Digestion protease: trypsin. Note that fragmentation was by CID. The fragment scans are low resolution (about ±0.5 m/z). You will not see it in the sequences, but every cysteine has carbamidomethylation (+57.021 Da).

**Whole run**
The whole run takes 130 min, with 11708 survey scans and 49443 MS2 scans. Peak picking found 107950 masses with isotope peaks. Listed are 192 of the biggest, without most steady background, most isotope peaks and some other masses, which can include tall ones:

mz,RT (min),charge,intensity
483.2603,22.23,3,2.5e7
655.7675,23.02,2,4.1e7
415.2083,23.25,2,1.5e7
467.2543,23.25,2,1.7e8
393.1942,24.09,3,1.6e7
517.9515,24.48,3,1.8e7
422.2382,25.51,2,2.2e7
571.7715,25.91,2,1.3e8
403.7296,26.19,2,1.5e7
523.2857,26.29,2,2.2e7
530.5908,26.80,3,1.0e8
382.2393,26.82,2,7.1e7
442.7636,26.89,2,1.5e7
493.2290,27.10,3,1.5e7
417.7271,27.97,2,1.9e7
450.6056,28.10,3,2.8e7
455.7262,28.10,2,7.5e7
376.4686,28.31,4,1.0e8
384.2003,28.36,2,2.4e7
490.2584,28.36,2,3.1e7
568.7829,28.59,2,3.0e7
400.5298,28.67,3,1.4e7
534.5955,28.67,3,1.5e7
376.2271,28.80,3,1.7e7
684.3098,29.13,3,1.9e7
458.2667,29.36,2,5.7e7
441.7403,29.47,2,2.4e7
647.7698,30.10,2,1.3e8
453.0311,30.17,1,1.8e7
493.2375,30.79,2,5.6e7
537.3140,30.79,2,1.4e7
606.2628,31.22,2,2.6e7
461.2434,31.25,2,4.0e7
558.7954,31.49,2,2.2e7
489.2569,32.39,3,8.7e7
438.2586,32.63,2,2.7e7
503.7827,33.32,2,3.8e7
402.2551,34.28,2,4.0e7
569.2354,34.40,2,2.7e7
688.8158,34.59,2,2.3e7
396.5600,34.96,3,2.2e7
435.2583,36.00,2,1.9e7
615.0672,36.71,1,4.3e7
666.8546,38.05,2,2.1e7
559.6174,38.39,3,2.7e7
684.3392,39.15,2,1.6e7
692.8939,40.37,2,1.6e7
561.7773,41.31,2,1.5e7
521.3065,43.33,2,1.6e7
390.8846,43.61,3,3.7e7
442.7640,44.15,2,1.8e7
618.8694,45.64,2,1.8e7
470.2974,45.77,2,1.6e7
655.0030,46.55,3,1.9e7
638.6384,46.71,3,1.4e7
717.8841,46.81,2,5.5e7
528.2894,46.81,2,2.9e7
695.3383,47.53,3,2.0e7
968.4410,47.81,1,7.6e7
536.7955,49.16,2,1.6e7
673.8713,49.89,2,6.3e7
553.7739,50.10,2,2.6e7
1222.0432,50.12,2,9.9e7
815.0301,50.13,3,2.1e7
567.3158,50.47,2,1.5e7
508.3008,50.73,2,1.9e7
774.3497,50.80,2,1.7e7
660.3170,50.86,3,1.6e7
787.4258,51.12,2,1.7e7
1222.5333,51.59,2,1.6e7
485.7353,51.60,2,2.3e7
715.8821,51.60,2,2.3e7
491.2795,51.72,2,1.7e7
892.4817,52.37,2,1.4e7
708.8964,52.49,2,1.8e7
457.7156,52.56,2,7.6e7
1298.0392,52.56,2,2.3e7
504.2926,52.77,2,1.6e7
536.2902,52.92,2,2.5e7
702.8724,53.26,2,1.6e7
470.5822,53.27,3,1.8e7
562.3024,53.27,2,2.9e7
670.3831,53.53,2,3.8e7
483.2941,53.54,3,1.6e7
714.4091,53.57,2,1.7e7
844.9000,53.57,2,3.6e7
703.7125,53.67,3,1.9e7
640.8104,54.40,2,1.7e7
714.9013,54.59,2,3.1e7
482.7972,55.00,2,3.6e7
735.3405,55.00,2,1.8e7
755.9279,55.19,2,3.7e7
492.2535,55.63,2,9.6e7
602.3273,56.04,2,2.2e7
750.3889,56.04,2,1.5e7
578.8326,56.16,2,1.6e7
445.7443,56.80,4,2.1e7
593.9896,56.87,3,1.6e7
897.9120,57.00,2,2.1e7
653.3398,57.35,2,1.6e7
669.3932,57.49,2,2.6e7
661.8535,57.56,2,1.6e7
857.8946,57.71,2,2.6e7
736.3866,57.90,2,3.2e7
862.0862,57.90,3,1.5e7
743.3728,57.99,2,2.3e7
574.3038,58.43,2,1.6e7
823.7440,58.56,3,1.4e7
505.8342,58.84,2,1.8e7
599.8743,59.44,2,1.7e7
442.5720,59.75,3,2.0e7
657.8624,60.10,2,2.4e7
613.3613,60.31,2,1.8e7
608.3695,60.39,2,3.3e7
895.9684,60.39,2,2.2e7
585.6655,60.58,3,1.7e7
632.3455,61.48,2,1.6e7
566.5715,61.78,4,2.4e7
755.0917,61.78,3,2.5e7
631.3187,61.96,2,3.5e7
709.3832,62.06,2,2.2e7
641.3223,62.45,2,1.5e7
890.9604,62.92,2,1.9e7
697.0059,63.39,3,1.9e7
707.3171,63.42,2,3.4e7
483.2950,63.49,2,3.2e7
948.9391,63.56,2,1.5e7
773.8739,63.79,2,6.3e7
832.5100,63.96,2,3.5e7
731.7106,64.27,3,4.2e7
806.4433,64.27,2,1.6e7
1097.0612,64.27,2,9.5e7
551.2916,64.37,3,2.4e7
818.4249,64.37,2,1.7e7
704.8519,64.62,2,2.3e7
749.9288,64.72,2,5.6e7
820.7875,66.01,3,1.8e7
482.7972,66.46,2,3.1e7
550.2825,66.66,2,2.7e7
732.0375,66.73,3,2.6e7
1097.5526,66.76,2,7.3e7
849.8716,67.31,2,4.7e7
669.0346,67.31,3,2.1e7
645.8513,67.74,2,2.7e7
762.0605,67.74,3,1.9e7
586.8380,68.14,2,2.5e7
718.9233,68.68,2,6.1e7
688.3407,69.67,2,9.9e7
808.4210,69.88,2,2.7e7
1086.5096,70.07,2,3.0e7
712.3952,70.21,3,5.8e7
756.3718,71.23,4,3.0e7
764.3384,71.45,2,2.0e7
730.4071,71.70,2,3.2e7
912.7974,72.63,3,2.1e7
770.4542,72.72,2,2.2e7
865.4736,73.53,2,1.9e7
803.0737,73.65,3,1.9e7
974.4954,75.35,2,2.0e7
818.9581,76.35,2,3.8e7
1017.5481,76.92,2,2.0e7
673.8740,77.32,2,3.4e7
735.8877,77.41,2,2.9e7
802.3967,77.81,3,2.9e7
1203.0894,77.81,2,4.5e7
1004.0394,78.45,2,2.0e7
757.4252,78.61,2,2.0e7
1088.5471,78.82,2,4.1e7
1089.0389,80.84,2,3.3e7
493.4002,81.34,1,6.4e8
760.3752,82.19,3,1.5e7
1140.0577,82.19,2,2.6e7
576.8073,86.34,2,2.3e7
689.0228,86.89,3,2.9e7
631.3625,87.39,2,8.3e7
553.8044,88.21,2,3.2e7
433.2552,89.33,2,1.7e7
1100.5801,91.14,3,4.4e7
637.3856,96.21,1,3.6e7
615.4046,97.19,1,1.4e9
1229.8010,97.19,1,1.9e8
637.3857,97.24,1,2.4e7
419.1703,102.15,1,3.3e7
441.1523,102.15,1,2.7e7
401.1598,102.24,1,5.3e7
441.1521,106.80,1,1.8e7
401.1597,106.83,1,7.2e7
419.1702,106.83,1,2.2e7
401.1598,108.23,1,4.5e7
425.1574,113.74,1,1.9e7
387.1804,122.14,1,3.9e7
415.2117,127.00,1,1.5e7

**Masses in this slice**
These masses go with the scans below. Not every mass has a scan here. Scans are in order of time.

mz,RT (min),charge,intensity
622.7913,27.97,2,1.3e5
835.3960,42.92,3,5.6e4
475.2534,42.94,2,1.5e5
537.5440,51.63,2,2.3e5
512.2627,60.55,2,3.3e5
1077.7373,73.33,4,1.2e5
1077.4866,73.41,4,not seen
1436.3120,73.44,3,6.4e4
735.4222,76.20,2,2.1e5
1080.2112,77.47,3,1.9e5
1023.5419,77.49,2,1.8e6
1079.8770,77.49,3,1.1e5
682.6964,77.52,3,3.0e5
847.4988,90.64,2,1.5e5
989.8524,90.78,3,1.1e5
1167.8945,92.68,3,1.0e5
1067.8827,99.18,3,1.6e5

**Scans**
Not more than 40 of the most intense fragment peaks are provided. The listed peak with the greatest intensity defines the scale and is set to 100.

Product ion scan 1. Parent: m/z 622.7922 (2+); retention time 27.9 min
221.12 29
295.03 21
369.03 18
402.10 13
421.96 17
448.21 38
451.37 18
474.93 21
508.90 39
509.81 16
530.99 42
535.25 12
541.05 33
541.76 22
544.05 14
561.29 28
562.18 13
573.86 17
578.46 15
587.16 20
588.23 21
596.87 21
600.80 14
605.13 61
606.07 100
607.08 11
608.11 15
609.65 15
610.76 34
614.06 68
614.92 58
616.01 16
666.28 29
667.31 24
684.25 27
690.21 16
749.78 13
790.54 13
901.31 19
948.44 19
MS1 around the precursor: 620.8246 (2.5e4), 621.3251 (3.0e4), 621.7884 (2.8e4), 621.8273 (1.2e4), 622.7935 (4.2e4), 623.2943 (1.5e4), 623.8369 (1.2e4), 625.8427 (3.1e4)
Peak identities:
y4: 448.21
y5: 561.29
y6: 690.21
y8: 901.31
y8(2+): 451.37
y9(2+): 508.90
b6: 684.25
b6-H2O: 666.28
precursor-H2O(2+): 614.06
y5 isotope: 562.18
Putative peptide: EVDPNEIGSER
Probability: 90%

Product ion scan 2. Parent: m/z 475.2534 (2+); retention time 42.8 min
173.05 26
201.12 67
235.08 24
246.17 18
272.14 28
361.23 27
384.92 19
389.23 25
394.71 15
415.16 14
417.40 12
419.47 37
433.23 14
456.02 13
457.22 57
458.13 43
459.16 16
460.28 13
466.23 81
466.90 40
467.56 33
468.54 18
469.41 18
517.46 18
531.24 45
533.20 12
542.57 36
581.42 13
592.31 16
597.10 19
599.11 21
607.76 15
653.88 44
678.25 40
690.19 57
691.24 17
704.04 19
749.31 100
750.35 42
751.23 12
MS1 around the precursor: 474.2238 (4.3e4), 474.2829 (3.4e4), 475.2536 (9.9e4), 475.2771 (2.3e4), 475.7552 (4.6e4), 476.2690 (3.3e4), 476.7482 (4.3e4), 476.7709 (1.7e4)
Peak identities:
y2: 246.17
y3: 361.23
y5: 531.24
y6: 678.25
y7: 749.31
b2: 201.12
b3: 272.14
a2: 173.05
precursor-H2O(2+): 466.23
y7 isotope: 750.35
Putative peptide: AEAFGIDVK
Probability: 99%

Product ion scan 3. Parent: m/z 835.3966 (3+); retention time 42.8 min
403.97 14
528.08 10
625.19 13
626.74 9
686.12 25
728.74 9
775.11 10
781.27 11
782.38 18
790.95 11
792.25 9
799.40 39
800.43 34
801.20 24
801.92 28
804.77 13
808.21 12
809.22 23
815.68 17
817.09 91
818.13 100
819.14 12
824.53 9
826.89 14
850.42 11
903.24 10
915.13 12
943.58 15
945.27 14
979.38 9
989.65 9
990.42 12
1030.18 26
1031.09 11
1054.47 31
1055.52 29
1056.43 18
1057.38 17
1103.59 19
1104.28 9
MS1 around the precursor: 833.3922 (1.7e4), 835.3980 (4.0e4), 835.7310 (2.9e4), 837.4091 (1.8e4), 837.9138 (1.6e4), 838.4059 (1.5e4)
Peak identities:
y7: 817.09
y16(2+): 850.42
y17(2+): 915.13
y18(2+): 979.38
y19(2+): 1030.18
y20(2+): 1103.59
b8: 903.24
b13(2+): 686.12
y7-H2O: 799.40
Putative peptide: TPVFTEEVPGENAEGEGMKQPEK at M+1
Probability: 90%

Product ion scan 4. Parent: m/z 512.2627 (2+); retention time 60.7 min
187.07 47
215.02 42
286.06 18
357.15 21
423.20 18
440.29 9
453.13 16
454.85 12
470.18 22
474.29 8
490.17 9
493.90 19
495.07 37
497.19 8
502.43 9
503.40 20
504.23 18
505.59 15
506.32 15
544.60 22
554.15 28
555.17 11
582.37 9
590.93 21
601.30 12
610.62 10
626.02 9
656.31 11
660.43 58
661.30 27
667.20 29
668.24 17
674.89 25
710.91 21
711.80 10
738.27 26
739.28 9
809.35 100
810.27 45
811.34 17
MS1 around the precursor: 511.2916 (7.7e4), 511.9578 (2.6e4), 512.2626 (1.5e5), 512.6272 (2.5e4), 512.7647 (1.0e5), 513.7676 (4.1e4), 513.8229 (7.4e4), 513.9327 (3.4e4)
Peak identities:
y3: 423.20
y4: 554.15
y5: 667.20
y6: 738.27
y7: 809.35
y8(2+): 454.85
b2: 215.02
b3: 286.06
b4: 357.15
b5: 470.18
b6: 601.30
a2: 187.07
precursor-H2O(2+): 503.40
y4 isotope: 555.17
y5 isotope: 668.24
y6 isotope: 739.28
y7 isotope: 810.27
Putative peptide: DVAALMEFK
Probability: 99%

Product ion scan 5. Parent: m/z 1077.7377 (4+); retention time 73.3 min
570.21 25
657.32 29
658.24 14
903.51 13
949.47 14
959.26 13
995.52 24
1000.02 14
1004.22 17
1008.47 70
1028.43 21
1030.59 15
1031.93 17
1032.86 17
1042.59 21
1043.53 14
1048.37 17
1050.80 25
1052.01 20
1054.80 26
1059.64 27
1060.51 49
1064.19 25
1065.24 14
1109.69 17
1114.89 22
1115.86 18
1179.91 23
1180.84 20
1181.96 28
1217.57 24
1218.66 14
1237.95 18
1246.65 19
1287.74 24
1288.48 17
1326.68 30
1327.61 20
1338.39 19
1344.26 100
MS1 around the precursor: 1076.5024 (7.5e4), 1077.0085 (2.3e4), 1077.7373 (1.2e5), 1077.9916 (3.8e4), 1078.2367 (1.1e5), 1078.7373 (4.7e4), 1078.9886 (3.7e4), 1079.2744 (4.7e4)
Peak identities:
y5: 570.21
y6: 657.32
b9: 1064.19
b20(2+): 1059.64
y27(3+) or b19(2+): 1030.59
y6 isotope: 658.24
b9 isotope: 1065.24
Putative peptide: DFDIEGCQVPGPASCNSEPGKNWWEGAQYQELSPVQAR at M+1
Probability: 35%

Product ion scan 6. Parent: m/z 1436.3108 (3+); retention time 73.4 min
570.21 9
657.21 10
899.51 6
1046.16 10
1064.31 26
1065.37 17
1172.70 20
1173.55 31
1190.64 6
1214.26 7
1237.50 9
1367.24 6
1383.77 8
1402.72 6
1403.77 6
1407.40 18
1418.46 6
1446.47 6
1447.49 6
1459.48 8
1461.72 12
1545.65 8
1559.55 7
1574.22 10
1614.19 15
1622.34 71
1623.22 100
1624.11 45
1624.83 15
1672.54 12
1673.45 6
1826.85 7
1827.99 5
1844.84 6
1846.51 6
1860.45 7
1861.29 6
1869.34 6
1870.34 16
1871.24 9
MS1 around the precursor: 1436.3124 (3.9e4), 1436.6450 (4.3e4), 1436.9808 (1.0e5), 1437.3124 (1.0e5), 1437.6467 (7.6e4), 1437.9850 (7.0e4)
Peak identities:
y5: 570.21
y6: 657.21
y8: 899.51
y10: 1190.64
y13: 1446.47
y20(2+): 1172.70
y21(2+): 1237.50
y27(2+): 1545.65
y28(2+): 1574.22
y29(2+): 1622.34
y33(2+): 1844.84
b9: 1064.31
b26(2+): 1459.48
b28(2+): 1559.55
b33(2+): 1869.34
y10-NH3: 1173.55
b9-H2O: 1046.16
b33-H2O(2+): 1860.45
b9 isotope: 1065.37
y13 isotope: 1447.49
Putative peptide: DFDIEGCQVPGPASCNSEPGKNWWEGAQYQELSPVQAR
Probability: 90%

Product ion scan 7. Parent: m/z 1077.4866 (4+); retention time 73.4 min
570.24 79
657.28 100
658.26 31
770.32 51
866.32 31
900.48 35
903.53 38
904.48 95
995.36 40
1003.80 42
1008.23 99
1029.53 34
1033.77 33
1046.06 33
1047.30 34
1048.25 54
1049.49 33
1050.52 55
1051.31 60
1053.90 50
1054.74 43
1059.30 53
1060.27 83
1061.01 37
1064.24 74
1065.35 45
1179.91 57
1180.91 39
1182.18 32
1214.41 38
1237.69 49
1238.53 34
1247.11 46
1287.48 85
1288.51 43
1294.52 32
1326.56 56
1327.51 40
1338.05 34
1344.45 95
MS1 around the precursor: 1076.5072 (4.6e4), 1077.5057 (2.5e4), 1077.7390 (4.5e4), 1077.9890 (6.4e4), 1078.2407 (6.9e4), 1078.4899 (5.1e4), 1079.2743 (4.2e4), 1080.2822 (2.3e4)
The same neutral mass as scan 6, in a different charge state and at about the same time. Shared peaks include scan 6's b9, y5 and y6.
Peak identities:
y5: 570.24
y6: 657.28
y7: 770.32
y23(2+): 1338.05
b9: 1064.24
b20(2+): 1059.30
y6 isotope: 658.26
b9 isotope: 1065.35
Putative peptide: DFDIEGCQVPGPASCNSEPGKNWWEGAQYQELSPVQAR
Probability: 60%

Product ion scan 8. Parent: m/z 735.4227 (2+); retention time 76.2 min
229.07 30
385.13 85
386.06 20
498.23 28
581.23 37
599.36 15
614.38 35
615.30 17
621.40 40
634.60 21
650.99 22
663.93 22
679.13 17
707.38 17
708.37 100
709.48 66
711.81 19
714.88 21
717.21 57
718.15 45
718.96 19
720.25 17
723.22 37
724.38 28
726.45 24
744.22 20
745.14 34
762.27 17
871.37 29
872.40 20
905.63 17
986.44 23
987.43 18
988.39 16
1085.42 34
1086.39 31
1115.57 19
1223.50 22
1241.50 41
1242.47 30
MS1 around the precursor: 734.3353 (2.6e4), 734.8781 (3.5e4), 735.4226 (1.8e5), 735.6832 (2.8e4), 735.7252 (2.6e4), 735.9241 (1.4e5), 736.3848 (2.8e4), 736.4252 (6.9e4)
Peak identities:
y2: 229.07
y3: 385.13
y4: 498.23
y6: 708.37
y7: 871.37
y8: 986.44
y10(2+): 614.38
b5: 599.36
b6: 762.27
b9: 1085.42
b10: 1241.50
b10(2+): 621.40
b5-H2O: 581.23
b6-H2O: 744.22
b10-H2O: 1223.50
precursor-H2O(2+): 726.45
y3 isotope: 386.06
y7 isotope: 872.40
y8 isotope: 987.43
b10 isotope: 1242.47
Putative peptide: ELLQDYPLLRPL
Probability: 99%

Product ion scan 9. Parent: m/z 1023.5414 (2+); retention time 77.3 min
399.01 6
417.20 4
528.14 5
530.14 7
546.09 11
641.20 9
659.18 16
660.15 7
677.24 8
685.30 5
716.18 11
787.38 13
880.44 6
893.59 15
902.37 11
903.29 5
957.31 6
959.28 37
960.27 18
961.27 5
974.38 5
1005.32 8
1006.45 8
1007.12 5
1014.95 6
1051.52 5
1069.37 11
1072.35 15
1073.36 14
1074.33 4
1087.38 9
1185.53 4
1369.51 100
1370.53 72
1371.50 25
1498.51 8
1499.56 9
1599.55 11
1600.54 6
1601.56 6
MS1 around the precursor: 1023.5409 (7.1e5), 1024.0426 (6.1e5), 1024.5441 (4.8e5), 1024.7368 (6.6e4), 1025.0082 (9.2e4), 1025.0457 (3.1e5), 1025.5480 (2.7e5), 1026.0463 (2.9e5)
Peak identities:
y3: 417.20
y6: 716.18
y7: 787.38
y8: 902.37
y9: 959.28
y10: 1072.35
y11: 1185.53
y13: 1369.51
y13(2+): 685.30
y15: 1599.55
y17(2+): 893.59
b6: 677.24
b9: 974.38
b10: 1087.38
y3-H2O: 399.01
y5-H2O: 641.20
b9-NH3: 957.31
b10-H2O: 1069.37
b15-NH3: 1499.56
y5 or b6-H2O: 659.18
y8 isotope: 903.29
y9 isotope: 960.27
y13 isotope: 1370.53
y15 isotope: 1600.54
Putative peptide: FLSVTEPSLLGDAGELEIR
Probability: 99%

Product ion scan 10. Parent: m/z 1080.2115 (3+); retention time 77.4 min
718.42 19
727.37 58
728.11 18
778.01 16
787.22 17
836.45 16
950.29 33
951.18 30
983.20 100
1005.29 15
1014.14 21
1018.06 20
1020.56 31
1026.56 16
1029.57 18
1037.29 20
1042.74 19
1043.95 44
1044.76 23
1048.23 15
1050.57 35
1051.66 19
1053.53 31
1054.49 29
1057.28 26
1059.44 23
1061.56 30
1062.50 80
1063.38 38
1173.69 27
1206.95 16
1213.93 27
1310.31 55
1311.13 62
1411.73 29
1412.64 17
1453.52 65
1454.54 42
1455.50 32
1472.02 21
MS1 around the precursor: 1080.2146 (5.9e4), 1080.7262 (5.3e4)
Peak identities:
y6: 718.42
y13: 1453.52
y13(2+): 727.37
y19(2+): 1050.57
b13: 1310.31
y7-H2O: 787.22
y13 isotope: 1454.54
Putative peptide: LLSSPLTMASHGDVIYVPSYDSVSSLFHSK at M+1
Probability: 60%

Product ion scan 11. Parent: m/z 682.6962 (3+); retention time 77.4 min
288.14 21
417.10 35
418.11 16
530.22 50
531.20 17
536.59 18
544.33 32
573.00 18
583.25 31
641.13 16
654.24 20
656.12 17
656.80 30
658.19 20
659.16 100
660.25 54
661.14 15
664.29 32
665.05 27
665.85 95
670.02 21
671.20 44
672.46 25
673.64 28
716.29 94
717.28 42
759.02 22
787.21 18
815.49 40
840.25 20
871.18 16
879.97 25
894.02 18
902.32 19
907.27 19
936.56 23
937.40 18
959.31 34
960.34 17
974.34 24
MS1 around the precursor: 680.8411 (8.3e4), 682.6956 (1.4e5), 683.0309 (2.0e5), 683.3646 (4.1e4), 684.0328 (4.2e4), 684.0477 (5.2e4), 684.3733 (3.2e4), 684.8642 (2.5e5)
The same neutral mass as scan 9, at another charge and at about the same time. Recurring here: scan 9's b9, y3, y6, y7, y8 and y9.
Peak identities:
y2: 288.14
y3: 417.10
y4: 530.22
y5: 659.16
y6: 716.29
y7: 787.21
y8: 902.32
y9: 959.31
y10(2+): 536.59
b9: 974.34
b10(2+): 544.33
b11(2+): 573.00
b13(2+): 665.85
b15(2+): 759.02
b16(2+): 815.49
b17(2+): 879.97
b18(2+): 936.56
b13-H2O(2+): 656.80
y4 isotope: 531.20
y5 isotope: 660.25
y6 isotope: 717.28
y9 isotope: 960.34
Putative peptide: FLSVTEPSLLGDAGELEIR
Probability: 99%

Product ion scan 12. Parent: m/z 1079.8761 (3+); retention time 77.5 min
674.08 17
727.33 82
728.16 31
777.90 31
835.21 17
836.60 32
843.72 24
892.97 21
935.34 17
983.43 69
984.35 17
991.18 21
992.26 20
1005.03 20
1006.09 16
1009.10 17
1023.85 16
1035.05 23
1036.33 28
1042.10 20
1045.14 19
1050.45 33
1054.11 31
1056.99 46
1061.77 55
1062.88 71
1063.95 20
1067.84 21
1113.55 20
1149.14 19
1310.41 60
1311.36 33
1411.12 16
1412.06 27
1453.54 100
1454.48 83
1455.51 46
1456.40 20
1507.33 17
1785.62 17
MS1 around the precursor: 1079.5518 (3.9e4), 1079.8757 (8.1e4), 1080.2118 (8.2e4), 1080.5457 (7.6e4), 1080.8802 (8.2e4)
Peak identities:
y9: 991.18
y13: 1453.54
y13(2+): 727.33
y19(2+): 1050.45
b13: 1310.41
b16(2+): 843.72
b17(2+): 892.97
b10-H2O: 983.43
b10-H2O isotope: 984.35
b13 isotope: 1311.36
y13 isotope: 1454.48
Putative peptide: LLSSPLTMASHGDVIYVPSYDSVSSLFHSK
Probability: 60%

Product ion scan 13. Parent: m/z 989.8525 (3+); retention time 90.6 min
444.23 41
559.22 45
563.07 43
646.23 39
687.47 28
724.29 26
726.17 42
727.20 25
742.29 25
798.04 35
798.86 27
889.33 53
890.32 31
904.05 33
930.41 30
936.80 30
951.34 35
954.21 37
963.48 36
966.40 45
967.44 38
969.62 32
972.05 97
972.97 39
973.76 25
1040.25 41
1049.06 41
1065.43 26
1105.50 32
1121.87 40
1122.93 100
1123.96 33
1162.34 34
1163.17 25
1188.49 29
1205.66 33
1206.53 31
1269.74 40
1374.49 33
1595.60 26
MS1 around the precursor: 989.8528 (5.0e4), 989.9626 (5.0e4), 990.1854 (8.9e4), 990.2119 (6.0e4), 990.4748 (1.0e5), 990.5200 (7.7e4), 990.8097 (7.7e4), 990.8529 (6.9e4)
Peak identities:
y5: 563.07
y6: 726.17
y14(2+): 798.04
y16(2+): 904.05
y21(2+): 1122.93
y22(2+): 1188.49
y23(2+): 1269.74
b7: 724.29
b14(2+): 687.47
b19(2+): 951.34
b22(2+): 1121.87
b21(2+) or y20-H2O(2+): 1065.43
y6 isotope: 727.20
Putative peptide: ALSSAYMPIGAVLVSPEITEVIYSQSNK
Probability: 90%

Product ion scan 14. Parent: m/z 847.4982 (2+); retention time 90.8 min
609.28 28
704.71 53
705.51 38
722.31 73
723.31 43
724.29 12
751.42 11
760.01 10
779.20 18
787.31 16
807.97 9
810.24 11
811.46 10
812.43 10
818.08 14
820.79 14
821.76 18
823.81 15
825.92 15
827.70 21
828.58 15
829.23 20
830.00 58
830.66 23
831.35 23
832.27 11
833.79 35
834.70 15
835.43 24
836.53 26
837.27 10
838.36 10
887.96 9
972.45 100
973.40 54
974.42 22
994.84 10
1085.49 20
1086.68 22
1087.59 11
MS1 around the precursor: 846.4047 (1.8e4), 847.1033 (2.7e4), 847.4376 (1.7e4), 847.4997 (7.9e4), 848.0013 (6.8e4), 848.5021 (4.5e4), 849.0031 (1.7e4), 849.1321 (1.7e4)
Peak identities:
y9: 972.45
y10: 1085.49
y13(2+): 704.71
b6: 609.28
b7: 722.31
precursor-H2O(2+): 838.36
b7 isotope: 723.31
y9 isotope: 973.40
Putative peptide: DGLPLLIPSNPVALFK
Probability: 60%

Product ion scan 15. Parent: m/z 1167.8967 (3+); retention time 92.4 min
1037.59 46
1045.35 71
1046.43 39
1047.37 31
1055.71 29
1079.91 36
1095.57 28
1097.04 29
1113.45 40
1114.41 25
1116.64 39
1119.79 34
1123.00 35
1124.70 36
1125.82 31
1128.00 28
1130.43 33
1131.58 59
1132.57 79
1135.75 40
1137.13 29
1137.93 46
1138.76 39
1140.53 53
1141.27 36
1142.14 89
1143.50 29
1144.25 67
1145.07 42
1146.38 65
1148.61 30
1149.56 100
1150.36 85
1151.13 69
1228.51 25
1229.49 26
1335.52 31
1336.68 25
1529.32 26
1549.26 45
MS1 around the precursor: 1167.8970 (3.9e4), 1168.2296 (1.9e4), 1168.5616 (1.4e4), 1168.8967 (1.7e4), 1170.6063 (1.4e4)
Peak identities:
y10: 1045.35
y11: 1116.64
b10: 1130.43
b20(2+): 1079.91
b29(2+): 1529.32
b21-H2O(2+) or y22-H2O(2+): 1128.00
b21(2+) or y22(2+): 1137.13
b11 or y12: 1229.49
y10 isotope: 1046.43
Putative peptide: QFGGFVSDYEVAEEASQLQ[Deamidated]ADLAGSKWAAAVQK
Probability: 20%
Alternative assignments: QFGGFVSDYEVAEEASQ[Deamidated]LQADLAGSKWAAAVQK 15%; QFGGFVSDYEVAEEASQLQADLAGSKWAAAVQ[Deamidated]K 10%
Localization is not certain.

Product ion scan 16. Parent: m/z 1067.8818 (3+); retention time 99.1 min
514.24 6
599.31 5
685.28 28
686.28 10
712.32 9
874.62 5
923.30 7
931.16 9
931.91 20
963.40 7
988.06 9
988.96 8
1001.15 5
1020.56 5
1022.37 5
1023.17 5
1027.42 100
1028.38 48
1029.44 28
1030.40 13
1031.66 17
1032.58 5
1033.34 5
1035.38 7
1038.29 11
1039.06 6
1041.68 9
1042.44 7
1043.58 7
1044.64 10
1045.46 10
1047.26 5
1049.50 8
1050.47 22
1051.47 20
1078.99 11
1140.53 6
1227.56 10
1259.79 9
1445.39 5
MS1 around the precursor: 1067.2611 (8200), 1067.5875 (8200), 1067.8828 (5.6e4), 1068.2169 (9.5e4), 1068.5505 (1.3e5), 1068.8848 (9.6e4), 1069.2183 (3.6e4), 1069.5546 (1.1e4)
Peak identities:
y7: 685.28
y11: 1027.42
y12: 1140.53
y13: 1227.56
b6: 599.31
b7: 712.32
b17(2+): 931.91
b18(2+): 988.06
b19(2+): 1031.66
b19-H2O(2+): 1022.37
b20-H2O(2+): 1078.99
y7 isotope: 686.28
y11 isotope: 1028.38
Putative peptide: LVADSLINDCAQSVFDLISLPGGMPGAATLR
Probability: 60%

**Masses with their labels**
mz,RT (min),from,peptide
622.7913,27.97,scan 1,EVDPNEIGSER
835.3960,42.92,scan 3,TPVFTEEVPGENAEGEGMKQPEK at M+1
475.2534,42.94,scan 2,AEAFGIDVK
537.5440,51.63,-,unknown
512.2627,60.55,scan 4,DVAALMEFK
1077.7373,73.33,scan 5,DFDIEGCQVPGPASCNSEPGKNWWEGAQYQELSPVQAR at M+1 (only a guess)
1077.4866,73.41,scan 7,DFDIEGCQVPGPASCNSEPGKNWWEGAQYQELSPVQAR (uncertain)
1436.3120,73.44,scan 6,DFDIEGCQVPGPASCNSEPGKNWWEGAQYQELSPVQAR
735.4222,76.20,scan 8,ELLQDYPLLRPL
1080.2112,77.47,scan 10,LLSSPLTMASHGDVIYVPSYDSVSSLFHSK at M+1 (uncertain)
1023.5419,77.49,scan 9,FLSVTEPSLLGDAGELEIR
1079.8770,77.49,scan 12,LLSSPLTMASHGDVIYVPSYDSVSSLFHSK (uncertain)
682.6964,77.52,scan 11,FLSVTEPSLLGDAGELEIR
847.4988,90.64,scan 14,DGLPLLIPSNPVALFK (uncertain)
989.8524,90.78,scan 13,ALSSAYMPIGAVLVSPEITEVIYSQSNK
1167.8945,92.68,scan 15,QFGGFVSDYEVAEEASQLQ[Deamidated]ADLAGSKWAAAVQK (only a guess)
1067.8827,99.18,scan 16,LVADSLINDCAQSVFDLISLPGGMPGAATLR (uncertain)